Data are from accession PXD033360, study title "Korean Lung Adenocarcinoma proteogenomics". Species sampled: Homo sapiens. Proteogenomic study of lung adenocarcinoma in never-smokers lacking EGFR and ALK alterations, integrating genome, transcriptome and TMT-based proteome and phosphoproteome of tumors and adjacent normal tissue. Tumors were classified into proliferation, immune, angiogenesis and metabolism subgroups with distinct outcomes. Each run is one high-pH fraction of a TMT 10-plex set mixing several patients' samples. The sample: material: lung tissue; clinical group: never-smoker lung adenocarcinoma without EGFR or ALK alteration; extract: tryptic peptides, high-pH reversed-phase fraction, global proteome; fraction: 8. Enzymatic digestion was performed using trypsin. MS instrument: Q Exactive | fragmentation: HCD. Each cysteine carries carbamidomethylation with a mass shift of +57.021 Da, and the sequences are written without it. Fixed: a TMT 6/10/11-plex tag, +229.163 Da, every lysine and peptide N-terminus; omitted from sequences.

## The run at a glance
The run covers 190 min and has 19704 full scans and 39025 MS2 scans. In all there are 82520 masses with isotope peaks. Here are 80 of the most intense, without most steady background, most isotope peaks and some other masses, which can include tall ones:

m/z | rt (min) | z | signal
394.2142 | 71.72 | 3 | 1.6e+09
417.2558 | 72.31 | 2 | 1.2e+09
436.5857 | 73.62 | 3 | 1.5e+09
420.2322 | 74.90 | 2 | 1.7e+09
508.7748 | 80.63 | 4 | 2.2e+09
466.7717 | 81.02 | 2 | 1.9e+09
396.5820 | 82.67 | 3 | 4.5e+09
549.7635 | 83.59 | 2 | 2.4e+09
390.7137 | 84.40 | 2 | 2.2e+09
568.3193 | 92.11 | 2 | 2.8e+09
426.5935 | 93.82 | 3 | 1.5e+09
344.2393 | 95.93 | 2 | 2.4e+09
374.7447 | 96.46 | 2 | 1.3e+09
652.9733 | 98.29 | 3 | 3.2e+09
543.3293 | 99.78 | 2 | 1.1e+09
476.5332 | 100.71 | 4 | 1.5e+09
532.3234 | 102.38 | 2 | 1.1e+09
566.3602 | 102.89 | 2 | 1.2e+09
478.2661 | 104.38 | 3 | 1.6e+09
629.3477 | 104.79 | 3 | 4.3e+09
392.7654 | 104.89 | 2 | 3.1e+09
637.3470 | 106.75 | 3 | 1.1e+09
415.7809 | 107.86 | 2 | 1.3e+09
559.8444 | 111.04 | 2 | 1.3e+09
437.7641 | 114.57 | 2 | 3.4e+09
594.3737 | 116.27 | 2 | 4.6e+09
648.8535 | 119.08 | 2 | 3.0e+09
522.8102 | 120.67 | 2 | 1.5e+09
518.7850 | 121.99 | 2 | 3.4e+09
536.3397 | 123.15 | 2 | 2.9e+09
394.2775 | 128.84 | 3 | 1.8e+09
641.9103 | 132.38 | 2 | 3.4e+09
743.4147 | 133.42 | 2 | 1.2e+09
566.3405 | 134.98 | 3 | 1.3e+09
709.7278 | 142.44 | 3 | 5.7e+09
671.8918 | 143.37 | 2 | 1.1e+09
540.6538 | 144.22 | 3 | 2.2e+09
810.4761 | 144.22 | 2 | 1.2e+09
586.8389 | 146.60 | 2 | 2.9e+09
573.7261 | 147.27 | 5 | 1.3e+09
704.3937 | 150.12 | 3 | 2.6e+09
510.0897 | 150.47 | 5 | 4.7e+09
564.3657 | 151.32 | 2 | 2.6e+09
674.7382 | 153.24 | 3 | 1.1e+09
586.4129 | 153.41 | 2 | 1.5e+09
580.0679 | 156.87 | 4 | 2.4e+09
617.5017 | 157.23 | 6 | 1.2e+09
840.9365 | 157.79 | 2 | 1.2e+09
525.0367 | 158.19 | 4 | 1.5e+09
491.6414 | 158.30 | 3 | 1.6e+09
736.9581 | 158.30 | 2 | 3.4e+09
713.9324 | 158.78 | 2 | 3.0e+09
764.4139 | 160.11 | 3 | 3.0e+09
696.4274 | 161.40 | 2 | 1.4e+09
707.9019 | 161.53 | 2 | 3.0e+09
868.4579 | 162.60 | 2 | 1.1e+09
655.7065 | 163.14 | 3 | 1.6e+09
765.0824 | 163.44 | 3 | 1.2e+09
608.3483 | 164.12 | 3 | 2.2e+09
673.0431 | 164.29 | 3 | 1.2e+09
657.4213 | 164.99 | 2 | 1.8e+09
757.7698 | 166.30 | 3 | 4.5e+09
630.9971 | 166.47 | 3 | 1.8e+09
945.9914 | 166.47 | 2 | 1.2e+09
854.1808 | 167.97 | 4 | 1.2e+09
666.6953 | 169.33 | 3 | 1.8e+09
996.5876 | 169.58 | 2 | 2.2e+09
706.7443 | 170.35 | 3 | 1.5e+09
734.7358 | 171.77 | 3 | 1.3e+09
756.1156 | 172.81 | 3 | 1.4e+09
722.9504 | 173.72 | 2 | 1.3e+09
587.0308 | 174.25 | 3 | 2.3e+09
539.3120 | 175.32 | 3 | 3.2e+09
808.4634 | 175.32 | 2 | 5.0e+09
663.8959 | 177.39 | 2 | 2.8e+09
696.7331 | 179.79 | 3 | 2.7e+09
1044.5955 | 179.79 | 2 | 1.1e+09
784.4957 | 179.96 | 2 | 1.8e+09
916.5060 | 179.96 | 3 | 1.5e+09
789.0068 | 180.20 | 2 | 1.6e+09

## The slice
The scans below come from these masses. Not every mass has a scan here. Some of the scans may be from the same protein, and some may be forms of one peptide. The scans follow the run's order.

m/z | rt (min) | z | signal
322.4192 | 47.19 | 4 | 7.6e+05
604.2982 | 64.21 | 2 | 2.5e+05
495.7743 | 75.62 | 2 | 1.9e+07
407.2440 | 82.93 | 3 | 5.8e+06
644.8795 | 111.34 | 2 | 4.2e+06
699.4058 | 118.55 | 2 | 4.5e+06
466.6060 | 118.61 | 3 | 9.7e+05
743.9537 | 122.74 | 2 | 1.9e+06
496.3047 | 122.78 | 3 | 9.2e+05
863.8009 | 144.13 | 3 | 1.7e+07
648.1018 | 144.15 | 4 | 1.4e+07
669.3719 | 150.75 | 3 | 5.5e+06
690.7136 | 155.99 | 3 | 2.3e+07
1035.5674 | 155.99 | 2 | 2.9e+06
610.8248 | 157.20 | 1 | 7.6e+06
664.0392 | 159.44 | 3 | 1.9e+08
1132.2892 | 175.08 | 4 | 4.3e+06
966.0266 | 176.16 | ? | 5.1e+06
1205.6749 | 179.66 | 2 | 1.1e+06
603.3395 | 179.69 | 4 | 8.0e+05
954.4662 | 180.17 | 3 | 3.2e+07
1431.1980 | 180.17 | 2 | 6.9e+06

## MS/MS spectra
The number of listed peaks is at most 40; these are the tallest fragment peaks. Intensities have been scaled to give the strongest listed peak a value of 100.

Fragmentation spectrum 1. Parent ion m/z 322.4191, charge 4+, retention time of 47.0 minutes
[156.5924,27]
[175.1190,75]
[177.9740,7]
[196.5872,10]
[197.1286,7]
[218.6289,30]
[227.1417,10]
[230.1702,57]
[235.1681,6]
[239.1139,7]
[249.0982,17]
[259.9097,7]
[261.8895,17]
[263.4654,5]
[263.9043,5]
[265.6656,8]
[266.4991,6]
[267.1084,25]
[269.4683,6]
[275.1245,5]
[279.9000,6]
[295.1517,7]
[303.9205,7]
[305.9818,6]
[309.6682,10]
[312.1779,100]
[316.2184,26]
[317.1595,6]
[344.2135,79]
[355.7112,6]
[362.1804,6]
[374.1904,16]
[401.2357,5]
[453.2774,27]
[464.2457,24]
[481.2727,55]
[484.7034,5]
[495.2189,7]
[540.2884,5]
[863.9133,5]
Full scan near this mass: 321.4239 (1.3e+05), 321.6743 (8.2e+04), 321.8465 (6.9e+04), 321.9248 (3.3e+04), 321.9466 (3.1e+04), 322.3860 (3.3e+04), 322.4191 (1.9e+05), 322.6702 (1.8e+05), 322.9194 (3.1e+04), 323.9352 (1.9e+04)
Peptide: NHHELDHR, probability 99%
Source protein: Transducin-like enhancer protein 3 (TLE3, Q04726)
Identified fragments:
  156.5924 y2++
  175.1190 y1
  230.1702 cleaved tag
  239.1139 internal HE-CO
  249.0982 internal HE-H2O
  267.1084 internal HE
  269.4683 y6+++
  275.1245 internal HH
  295.1517 y2-NH3
  309.6682 b3++
  312.1779 y2
  316.2184 a1
  344.2135 b1
  374.1904 b4++
  453.2774 a2
  464.2457 b2-NH3
  481.2727 b2
  495.2189 internal HELD
  540.2884 y4

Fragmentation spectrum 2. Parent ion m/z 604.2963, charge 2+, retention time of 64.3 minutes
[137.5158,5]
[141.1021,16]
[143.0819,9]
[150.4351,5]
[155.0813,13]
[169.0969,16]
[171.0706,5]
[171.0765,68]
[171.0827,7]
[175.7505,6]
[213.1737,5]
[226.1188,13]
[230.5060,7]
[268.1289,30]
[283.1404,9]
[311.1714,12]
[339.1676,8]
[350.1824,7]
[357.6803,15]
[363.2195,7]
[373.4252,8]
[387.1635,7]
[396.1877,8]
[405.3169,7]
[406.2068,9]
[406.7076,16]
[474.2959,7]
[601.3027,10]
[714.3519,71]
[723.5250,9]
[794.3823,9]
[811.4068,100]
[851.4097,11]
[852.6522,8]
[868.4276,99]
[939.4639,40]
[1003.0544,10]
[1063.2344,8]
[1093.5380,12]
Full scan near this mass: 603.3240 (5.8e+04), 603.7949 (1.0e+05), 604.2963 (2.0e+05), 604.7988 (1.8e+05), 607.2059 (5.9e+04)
Peptide: unassigned

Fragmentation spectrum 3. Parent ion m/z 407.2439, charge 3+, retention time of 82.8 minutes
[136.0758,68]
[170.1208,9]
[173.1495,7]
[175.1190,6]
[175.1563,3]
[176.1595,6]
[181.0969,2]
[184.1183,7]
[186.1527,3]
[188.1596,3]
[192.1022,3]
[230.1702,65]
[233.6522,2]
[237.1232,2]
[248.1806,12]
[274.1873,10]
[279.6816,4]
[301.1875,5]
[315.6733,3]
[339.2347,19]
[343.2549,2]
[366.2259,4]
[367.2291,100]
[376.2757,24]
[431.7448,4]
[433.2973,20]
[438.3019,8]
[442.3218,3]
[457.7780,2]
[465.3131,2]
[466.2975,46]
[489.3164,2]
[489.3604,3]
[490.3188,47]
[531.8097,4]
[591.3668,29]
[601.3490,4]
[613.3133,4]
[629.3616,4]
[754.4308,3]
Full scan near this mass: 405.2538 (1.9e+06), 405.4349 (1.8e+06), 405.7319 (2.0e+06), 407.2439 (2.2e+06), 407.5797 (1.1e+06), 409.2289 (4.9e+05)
Peptide: HVYTGGK, probability 99%
Source protein: Transducin-like enhancer protein 3 (TLE3, Q04726) (or a close relative)
Identified fragments:
  136.0758 immonium Y
  184.1183 b1++
  230.1702 cleaved tag
  233.6522 b2++
  339.2347 a1
  367.2291 b1
  376.2757 y1
  433.2973 y2
  438.3019 a2
  466.2975 b2
  490.3188 y3
  591.3668 y4
  629.3616 b3
  754.4308 y5

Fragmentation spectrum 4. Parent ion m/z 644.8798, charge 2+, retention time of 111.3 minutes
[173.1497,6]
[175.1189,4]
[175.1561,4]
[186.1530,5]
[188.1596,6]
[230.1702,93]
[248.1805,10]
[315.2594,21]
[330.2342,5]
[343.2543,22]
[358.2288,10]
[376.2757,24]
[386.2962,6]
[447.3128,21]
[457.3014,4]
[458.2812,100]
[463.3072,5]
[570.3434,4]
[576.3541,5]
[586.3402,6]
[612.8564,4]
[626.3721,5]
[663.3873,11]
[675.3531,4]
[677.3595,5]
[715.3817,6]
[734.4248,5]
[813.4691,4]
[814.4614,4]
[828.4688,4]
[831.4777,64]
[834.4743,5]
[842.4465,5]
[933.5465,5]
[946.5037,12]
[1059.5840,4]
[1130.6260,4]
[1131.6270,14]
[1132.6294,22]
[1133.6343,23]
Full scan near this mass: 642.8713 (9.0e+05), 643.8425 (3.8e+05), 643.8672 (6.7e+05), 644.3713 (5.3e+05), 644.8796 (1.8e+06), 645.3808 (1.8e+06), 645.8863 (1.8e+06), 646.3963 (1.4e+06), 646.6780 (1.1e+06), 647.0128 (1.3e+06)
Peptide: IDPASEAK, probability 99%
Source protein: Forkhead box protein K1 (FOXK1, P85037)
Identified fragments:
  230.1702 cleaved tag
  315.2594 a1
  343.2543 b1
  376.2757 y1
  447.3128 y2
  458.2812 b2
  576.3541 y3
  626.3721 b4
  663.3873 y4
  734.4248 y5
  813.4691 y6-H2O
  831.4777 y6
  842.4465 b6
  946.5037 y7

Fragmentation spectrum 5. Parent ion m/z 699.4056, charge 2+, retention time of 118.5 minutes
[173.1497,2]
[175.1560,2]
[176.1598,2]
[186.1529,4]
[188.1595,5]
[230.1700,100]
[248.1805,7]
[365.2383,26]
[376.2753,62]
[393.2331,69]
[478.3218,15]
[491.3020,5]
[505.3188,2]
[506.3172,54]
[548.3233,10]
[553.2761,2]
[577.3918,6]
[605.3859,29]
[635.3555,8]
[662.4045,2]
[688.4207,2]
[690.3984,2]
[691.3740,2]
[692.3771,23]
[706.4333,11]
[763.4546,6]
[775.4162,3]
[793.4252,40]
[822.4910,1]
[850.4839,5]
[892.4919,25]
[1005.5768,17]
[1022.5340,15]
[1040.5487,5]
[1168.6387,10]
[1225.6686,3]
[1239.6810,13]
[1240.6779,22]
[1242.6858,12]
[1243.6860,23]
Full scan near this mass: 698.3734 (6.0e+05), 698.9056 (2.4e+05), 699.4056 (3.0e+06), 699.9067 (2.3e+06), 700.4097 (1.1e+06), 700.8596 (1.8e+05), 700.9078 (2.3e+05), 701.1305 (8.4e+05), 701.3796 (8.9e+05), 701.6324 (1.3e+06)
Peptide: YIVTGSGDK, probability 99%
Source protein: Transducin-like enhancer protein 3 (TLE3, Q04726) (or a close relative)
Identified fragments:
  230.1700 cleaved tag
  365.2383 a1
  376.2753 y1
  393.2331 b1
  478.3218 a2
  491.3020 y2
  506.3172 b2
  548.3233 y3
  577.3918 a3
  605.3859 b3
  635.3555 y4
  688.4207 b4-H2O
  690.3984 p-H2O++
  692.3771 y5
  706.4333 b4
  763.4546 b5
  775.4162 y6-H2O
  793.4252 y6
  822.4910 a6
  850.4839 b6
  892.4919 y7
  1005.5768 y8
  1022.5340 b8

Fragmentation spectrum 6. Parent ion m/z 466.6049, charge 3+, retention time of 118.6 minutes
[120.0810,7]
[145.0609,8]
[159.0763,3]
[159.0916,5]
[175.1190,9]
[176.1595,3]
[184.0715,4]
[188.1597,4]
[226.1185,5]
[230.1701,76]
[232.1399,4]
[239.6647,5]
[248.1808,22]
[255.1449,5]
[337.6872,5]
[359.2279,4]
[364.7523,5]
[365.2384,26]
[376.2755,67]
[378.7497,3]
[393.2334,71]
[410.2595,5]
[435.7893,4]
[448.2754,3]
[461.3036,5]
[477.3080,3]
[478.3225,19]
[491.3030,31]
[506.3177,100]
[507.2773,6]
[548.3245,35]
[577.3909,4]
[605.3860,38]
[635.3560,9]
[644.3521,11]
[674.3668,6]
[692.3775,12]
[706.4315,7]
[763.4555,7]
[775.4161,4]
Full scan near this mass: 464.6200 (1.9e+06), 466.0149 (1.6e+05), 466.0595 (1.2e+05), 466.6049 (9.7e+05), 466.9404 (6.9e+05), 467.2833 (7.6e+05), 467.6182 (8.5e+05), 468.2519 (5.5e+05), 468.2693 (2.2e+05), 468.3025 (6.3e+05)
The same neutral mass as scan 5, at another charge and at about the same time. Shared peaks include scan 5's b3, b4, b5, y1, y2, y3, y4 and y5.
Peptide: YIVTGSGDK, probability 99%
Source protein: Transducin-like enhancer protein 3 (TLE3, Q04726) (or a close relative)
Identified fragments:
  145.0609 internal GS
  159.0763 internal TG
  230.1701 cleaved tag
  337.6872 y5-H2O++
  365.2384 a1
  376.2755 y1
  393.2334 b1
  478.3225 a2
  491.3030 y2
  506.3177 b2
  548.3245 y3
  577.3909 a3
  605.3860 b3
  635.3560 y4
  674.3668 y5-H2O
  692.3775 y5
  706.4315 b4
  763.4555 b5
  775.4161 y6-H2O

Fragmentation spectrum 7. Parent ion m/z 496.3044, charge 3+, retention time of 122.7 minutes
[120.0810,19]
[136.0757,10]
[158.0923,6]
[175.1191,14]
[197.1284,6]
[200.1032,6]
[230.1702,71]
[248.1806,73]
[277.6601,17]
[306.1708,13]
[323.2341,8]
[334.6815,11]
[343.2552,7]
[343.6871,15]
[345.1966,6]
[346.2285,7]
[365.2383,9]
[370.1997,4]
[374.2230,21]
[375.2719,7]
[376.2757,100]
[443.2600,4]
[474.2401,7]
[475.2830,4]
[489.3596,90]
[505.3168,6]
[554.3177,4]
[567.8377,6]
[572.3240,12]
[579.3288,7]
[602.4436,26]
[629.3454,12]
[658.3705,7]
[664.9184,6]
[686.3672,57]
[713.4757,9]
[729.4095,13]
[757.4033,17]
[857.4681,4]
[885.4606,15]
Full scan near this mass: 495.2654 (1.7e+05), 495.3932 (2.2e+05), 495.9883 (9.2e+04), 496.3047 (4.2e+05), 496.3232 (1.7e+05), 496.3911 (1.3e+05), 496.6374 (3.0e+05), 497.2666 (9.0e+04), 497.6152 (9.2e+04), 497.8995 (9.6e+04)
Peptide: GSPTGGAQLLK, probability 99%
Source protein: Ribosomal RNA processing protein 1 homolog B (RRP1B, Q14684)
Identified fragments:
  200.1032 internal AQ
  230.1702 cleaved tag
  346.2285 a2
  374.2230 b2
  376.2757 y1
  489.3596 y2
  554.3177 b4-H2O
  572.3240 b4
  602.4436 y3
  629.3454 b5
  658.3705 a6
  686.3672 b6
  713.4757 y4-NH3
  729.4095 a7
  757.4033 b7
  857.4681 a8
  885.4606 b8

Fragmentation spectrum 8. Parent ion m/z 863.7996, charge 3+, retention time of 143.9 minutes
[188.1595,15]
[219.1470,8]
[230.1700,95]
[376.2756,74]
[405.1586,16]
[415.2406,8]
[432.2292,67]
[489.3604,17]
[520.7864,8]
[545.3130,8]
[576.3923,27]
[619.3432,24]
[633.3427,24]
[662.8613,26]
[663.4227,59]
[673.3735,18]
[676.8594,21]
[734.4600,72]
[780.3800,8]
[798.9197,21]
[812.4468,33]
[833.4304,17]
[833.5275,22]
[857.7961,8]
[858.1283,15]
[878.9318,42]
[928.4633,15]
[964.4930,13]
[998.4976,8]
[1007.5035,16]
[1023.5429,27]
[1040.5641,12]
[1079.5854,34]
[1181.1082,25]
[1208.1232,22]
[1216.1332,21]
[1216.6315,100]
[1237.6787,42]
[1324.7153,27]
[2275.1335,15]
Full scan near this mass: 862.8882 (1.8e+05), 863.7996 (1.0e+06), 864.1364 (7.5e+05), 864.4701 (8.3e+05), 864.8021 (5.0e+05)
Peptide: SDLQRPNPQSPFCVASSLK, probability 99%
Source protein: Mucin-13 (MUC13, Q9H3R2)
Identified fragments:
  230.1700 cleaved tag
  376.2756 y1
  405.1586 internal PFC
  415.2406 b5++
  432.2292 b2
  489.3604 y2
  520.7864 b7++
  545.3130 b3
  576.3923 y3
  619.3432 y9++
  633.3427 b9++
  662.8613 y10++
  663.4227 y4
  673.3735 b4
  676.8594 b10++
  734.4600 y5
  798.9197 b12++
  812.4468 b5-NH3
  833.5275 y6
  857.7961 p-H2O+++
  858.1283 p-NH3+++
  878.9318 b13++
  928.4633 b14++
  998.4976 b16-H2O++
  1007.5035 b16++
  1023.5429 b7-NH3
  1040.5641 b7
  1079.5854 y17++
  1237.6787 y9
  1324.7153 y10

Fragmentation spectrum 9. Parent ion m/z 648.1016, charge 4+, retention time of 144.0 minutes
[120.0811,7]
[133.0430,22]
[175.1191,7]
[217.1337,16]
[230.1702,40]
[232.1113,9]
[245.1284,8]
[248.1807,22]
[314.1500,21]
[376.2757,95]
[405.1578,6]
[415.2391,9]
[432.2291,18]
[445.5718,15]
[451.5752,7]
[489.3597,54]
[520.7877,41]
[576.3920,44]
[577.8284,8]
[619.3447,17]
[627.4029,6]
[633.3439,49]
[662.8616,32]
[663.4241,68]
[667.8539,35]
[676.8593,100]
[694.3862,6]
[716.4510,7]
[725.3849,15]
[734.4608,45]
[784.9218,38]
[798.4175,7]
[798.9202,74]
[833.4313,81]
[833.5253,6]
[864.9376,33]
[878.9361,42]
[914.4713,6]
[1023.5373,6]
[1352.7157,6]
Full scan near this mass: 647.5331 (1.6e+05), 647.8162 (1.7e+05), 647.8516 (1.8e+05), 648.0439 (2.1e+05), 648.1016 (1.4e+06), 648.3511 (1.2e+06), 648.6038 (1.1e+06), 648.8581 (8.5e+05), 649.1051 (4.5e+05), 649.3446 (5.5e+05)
The same neutral mass as scan 8, in a different charge state and at about the same time. The peaks in common include that scan's y1, y2, y3, y4, y5, y6, y9++ and y10++.
Peptide: SDLQRPNPQSPFCVASSLK, probability 99%
Source protein: Mucin-13 (MUC13, Q9H3R2)
Identified fragments:
  120.0811 immonium F
  133.0430 immonium C(cam)
  217.1337 internal PF-CO
  230.1702 cleaved tag
  245.1284 internal PF
  376.2757 y1
  405.1578 internal PFC
  415.2391 b5++
  432.2291 b2
  489.3597 y2
  520.7877 b7++
  576.3920 y3
  619.3447 y9++
  633.3439 b9++
  662.8616 y10++
  663.4241 y4
  667.8539 b10-H2O++
  676.8593 b10++
  716.4510 y5-H2O
  725.3849 b11++
  734.4608 y5
  798.9202 b12++
  833.5253 y6
  878.9361 b13++
  1023.5373 b7-NH3
  1352.7157 b10

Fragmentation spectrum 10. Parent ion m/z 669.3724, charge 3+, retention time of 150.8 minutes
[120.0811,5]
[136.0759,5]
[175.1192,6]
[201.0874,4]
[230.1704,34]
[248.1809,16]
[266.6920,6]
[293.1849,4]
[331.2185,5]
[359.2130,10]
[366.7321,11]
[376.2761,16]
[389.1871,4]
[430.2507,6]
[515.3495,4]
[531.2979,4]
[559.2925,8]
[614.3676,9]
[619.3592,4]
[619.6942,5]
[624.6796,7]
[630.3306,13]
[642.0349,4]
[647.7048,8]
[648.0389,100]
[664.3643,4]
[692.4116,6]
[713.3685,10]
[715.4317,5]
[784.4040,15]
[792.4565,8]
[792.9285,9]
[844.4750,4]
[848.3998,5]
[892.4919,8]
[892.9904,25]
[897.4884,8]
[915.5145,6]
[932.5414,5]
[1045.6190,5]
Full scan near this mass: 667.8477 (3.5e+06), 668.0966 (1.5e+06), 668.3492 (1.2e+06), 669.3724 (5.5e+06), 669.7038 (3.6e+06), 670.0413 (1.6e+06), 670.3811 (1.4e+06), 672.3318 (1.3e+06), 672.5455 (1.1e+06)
Peptide: EAEAM[Oxidation]ALLAEAERK, probability 99%
Source protein: Alpha-soluble NSF attachment protein (NAPA, P54920)
Identified fragments:
  230.1704 cleaved tag
  266.6920 y2++
  359.2130 b1
  366.7321 y4++
  376.2761 y1
  430.2507 b2
  515.3495 y2-NH3
  531.2979 a3
  559.2925 b3
  630.3306 b4
  648.0389 p-CH4SO+++
  713.3685 b5-CH4SO
  715.4317 y4-NH3
  784.4040 b6-CH4SO
  844.4750 y5-NH3
  848.3998 b6
  897.4884 b7-CH4SO
  915.5145 y6-NH3
  932.5414 y6
  1045.6190 y7

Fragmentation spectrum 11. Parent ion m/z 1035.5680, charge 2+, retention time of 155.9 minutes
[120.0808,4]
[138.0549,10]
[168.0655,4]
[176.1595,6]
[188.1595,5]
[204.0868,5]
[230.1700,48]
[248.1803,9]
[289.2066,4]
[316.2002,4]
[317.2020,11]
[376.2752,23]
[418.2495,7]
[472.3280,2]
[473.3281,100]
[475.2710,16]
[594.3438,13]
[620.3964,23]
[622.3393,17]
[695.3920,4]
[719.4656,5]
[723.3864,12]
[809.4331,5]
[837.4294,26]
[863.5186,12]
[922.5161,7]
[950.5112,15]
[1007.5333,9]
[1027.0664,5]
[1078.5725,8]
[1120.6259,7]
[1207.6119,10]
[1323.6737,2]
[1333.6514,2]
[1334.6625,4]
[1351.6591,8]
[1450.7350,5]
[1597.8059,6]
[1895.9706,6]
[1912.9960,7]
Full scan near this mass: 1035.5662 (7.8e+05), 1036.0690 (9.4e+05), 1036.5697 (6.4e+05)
Peptide: STGFTNLGAEGSVFPK, probability 99%
Source protein: Mucin-13 (MUC13, Q9H3R2)
Identified fragments:
  120.0808 immonium F
  230.1700 cleaved tag
  289.2066 a1
  317.2020 b1
  376.2752 y1
  418.2495 b2
  473.3281 y2
  475.2710 b3
  594.3438 a4
  620.3964 y3
  622.3393 b4
  695.3920 a5
  719.4656 y4
  723.3864 b5
  809.4331 a6
  837.4294 b6
  863.5186 y6
  922.5161 a7
  950.5112 b7
  1007.5333 b8
  1078.5725 b9
  1120.6259 y9
  1207.6119 b10
  1323.6737 a12
  1333.6514 b12-H2O
  1351.6591 b12
  1450.7350 b13
  1597.8059 b14

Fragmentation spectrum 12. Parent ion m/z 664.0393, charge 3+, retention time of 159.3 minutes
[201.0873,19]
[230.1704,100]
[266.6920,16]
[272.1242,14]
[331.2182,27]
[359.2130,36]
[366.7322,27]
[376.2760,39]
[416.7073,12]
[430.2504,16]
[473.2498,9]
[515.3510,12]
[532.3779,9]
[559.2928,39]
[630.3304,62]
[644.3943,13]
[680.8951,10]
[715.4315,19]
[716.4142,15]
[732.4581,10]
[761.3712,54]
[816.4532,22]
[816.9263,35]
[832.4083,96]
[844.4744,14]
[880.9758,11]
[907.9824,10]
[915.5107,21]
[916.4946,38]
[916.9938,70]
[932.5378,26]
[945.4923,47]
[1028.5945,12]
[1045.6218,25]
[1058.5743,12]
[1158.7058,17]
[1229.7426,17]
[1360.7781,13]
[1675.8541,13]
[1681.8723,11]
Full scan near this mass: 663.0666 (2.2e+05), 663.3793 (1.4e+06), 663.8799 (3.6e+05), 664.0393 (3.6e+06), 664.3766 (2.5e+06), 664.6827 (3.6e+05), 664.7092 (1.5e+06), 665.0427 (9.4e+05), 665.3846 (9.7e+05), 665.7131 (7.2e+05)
Compared with scan 10, the neutral mass is about 16.00 Da lighter. The peaks in common include scan 10's b2, b3, b4, y1, y2++, y4++, y6 and y7. Shifted by that mass: scan 10's b6 to 832.4083.
Peptide: EAEAMALLAEAERK, probability 99%
Source protein: Alpha-soluble NSF attachment protein (NAPA, P54920)
Identified fragments:
  201.0873 internal AE
  230.1704 cleaved tag
  266.6920 y2++
  272.1242 internal AEA
  359.2130 b1
  366.7322 y4++
  376.2760 y1
  430.2504 b2
  515.3510 y2-NH3
  532.3779 y2
  559.2928 b3
  630.3304 b4
  644.3943 y3-NH3
  680.8951 y10++
  715.4315 y4-NH3
  716.4142 y11++
  732.4581 y4
  761.3712 b5
  816.4532 y13++
  832.4083 b6
  844.4744 y5-NH3
  915.5107 y6-NH3
  932.5378 y6
  945.4923 b7
  1028.5945 y7-NH3
  1045.6218 y7
  1058.5743 b8
  1158.7058 y8
  1229.7426 y9
  1360.7781 y10

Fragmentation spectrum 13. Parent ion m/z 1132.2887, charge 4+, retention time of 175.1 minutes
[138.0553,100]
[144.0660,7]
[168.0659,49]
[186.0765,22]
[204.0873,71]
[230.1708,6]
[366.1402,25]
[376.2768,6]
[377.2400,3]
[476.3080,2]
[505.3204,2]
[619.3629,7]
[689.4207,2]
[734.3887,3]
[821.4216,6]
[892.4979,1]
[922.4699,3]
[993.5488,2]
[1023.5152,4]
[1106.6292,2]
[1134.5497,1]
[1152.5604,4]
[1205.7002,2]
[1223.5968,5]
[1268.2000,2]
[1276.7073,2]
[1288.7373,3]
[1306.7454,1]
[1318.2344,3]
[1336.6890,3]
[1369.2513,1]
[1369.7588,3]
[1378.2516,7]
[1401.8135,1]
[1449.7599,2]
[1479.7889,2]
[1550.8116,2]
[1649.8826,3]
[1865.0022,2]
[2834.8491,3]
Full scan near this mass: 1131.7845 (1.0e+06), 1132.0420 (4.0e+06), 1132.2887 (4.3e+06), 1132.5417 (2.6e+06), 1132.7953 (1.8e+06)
Peptide: FVNVTIVTILAETTSDNEK carrying about 1972 Da of N-glycan of unsettled composition, taking the precursor as the M+2 isotope peak, probability 90%
Source protein: Mucin-13 (MUC13, Q9H3R2)
Identified fragments:
  138.0553 ox HexNAc fragment
  144.0660 ox HexNAc fragment
  168.0659 ox HexNAc-2H2O
  186.0765 ox HexNAc-H2O
  204.0873 ox HexNAc
  230.1708 cleaved tag
  366.1402 ox HexHexNAc
  376.2768 y1
  377.2400 b1
  476.3080 b2
  505.3204 y2
  619.3629 y3
  689.4207 b4
  734.3887 y4
  821.4216 y5
  922.4699 y6
  1023.5152 y7
  1134.5497 y8-H2O
  1152.5604 y8
  1223.5968 y9
  1276.7073 Y0++
  1336.6890 y10
  1378.2516 Y1++
  1449.7599 y11
  1479.7889 Y2++
  1550.8116 y12
  1649.8826 y13

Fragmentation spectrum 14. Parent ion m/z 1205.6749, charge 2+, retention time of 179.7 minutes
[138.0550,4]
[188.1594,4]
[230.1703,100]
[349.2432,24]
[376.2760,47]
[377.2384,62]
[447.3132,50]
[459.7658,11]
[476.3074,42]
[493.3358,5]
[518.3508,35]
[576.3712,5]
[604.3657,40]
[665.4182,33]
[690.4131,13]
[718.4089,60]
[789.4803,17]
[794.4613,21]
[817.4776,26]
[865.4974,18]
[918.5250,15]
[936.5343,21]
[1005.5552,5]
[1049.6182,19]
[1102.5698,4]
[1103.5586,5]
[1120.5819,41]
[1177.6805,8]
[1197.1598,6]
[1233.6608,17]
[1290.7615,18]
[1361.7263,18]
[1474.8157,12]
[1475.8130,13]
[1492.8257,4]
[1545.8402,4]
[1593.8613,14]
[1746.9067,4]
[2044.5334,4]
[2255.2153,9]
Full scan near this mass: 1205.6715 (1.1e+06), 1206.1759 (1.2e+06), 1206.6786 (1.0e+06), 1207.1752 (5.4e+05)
Peptide: FVQNVTSDLQLAAEFAAK, probability 99%
Source protein: Forkhead box protein K1 (FOXK1, P85037)
Identified fragments:
  230.1703 cleaved tag
  349.2432 a1
  376.2760 y1
  377.2384 b1
  447.3132 y2
  476.3074 b2
  518.3508 y3
  576.3712 a3
  604.3657 b3
  665.4182 y4
  690.4131 a4
  718.4089 b4
  789.4803 a5
  794.4613 y5
  817.4776 b5
  865.4974 y6
  918.5250 b6
  936.5343 y7
  1005.5552 b7
  1049.6182 y8
  1102.5698 b8-H2O
  1103.5586 b8-NH3
  1120.5819 b8
  1177.6805 y9
  1197.1598 p-NH3++
  1233.6608 b9
  1290.7615 y10
  1361.7263 b10
  1474.8157 b11
  1475.8130 b11 13C
  1492.8257 y12
  1545.8402 b12
  1593.8613 y13

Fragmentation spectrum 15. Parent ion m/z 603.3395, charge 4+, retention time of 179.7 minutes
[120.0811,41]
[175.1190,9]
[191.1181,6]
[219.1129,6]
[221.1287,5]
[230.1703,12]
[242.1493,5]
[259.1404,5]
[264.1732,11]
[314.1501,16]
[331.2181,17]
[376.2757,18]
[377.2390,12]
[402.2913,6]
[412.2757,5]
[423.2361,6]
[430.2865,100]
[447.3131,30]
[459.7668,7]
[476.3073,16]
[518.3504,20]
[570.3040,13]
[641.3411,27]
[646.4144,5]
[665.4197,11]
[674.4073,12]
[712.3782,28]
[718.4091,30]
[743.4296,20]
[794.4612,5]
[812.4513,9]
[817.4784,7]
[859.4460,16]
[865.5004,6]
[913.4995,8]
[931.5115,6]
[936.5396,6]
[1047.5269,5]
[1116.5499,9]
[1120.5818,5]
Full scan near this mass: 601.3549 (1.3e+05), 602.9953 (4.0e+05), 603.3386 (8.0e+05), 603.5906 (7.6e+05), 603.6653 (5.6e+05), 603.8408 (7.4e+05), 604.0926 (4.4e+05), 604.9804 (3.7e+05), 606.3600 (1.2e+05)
Same neutral mass as scan 14, at another charge and at about the same time. Shared peaks include that scan's b8, y1, y2, y3, y4, y5, y6 and y7.
Peptide: FVQNVTSDLQLAAEFAAK, probability 99%
Source protein: Forkhead box protein K1 (FOXK1, P85037)
Identified fragments:
  120.0811 immonium F
  191.1181 internal FA-CO
  219.1129 internal FA
  230.1703 cleaved tag
  242.1493 internal LQ
  376.2757 y1
  377.2390 b1
  430.2865 y2-NH3
  447.3131 y2
  459.7668 y7-H2O++
  476.3073 b2
  518.3504 y3
  665.4197 y4
  718.4091 b4
  794.4612 y5
  817.4784 b5
  865.5004 y6
  936.5396 y7
  1120.5818 b8

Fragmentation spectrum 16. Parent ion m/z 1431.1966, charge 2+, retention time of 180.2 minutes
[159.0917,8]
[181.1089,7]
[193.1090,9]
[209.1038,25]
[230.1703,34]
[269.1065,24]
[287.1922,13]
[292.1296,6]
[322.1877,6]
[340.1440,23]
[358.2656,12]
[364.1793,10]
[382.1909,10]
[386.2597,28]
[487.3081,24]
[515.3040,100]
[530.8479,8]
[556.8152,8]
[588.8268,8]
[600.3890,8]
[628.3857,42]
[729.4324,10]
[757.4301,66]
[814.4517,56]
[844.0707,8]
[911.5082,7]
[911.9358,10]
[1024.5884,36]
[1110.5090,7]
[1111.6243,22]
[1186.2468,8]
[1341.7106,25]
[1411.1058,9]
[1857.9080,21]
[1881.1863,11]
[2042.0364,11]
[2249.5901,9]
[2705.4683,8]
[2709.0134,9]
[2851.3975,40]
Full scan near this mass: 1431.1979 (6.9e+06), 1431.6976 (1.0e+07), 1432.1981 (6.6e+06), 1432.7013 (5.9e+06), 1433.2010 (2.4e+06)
Peptide: GVEIEGPLSTETNWDIAHMISGFE, probability 99%
Source protein: Proteasome subunit beta type-4 (PSMB4, P28070)
Identified fragments:
  159.0917 immonium W
  181.1089 internal AH-CO
  209.1038 internal AH
  230.1703 cleaved tag
  269.1065 internal HM
  287.1922 b1
  292.1296 internal SGF
  322.1877 internal IAH
  340.1440 internal AHM
  358.2656 a2
  382.1909 internal HMI
  386.2597 b2
  487.3081 a3
  515.3040 b3
  600.3890 a4
  628.3857 b4
  729.4324 a5
  757.4301 b5
  814.4517 b6
  911.5082 b7
  1024.5884 b8
  1111.6243 b9
  1341.7106 b11
  1857.9080 b15
  2042.0364 b17

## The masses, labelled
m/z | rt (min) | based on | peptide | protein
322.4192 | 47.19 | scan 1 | NHHELDHR | TLE3
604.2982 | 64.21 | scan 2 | no label | -
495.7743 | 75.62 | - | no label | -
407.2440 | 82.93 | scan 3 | HVYTGGK | TLE3 (or a close relative)
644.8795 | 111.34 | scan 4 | IDPASEAK | FOXK1
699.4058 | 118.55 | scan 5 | YIVTGSGDK | TLE3 (or a close relative)
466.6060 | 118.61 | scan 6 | YIVTGSGDK | TLE3 (or a close relative)
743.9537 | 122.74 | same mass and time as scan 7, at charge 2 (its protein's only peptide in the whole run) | GSPTGGAQLLK | RRP1B (rests on one peptide)
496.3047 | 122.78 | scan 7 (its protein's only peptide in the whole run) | GSPTGGAQLLK | RRP1B (rests on one peptide)
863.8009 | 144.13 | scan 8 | SDLQRPNPQSPFCVASSLK | MUC13
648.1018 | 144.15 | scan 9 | SDLQRPNPQSPFCVASSLK | MUC13
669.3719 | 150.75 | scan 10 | EAEAM[Oxidation]ALLAEAERK | NAPA
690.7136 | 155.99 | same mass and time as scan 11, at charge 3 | STGFTNLGAEGSVFPK | MUC13
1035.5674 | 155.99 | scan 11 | STGFTNLGAEGSVFPK | MUC13
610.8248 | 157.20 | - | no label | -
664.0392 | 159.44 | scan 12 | EAEAMALLAEAERK | NAPA
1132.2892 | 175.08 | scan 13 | FVNVTIVTILAETTSDNEK plus an N-glycan near 1972 Da; its composition is open, taking the precursor as the M+2 isotope peak | MUC13
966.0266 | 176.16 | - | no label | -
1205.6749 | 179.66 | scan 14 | FVQNVTSDLQLAAEFAAK | FOXK1
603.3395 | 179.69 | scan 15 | FVQNVTSDLQLAAEFAAK | FOXK1
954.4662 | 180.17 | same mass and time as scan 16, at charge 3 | GVEIEGPLSTETNWDIAHMISGFE | PSMB4
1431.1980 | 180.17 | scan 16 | GVEIEGPLSTETNWDIAHMISGFE | PSMB4

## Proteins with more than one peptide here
- Scans 1, 3, 5 and 6: 3 peptides of Transducin-like enhancer protein 3 (TLE3, Q04726). These scans cover residues 185-192, 500-506 and 755-763 of its 772 residues. 2 of the peptides could also come from a close relative.
- Scans 4, 14 and 15: 2 peptides of Forkhead box protein K1 (FOXK1, P85037). These scans cover residues 268-285 and 381-388 of its 733 residues.
- Scans 8, 9, 11 and 13: 3 peptides of Mucin-13 (MUC13, Q9H3R2). These scans cover residues 282-300, 348-366 and 471-486 of its 512 residues.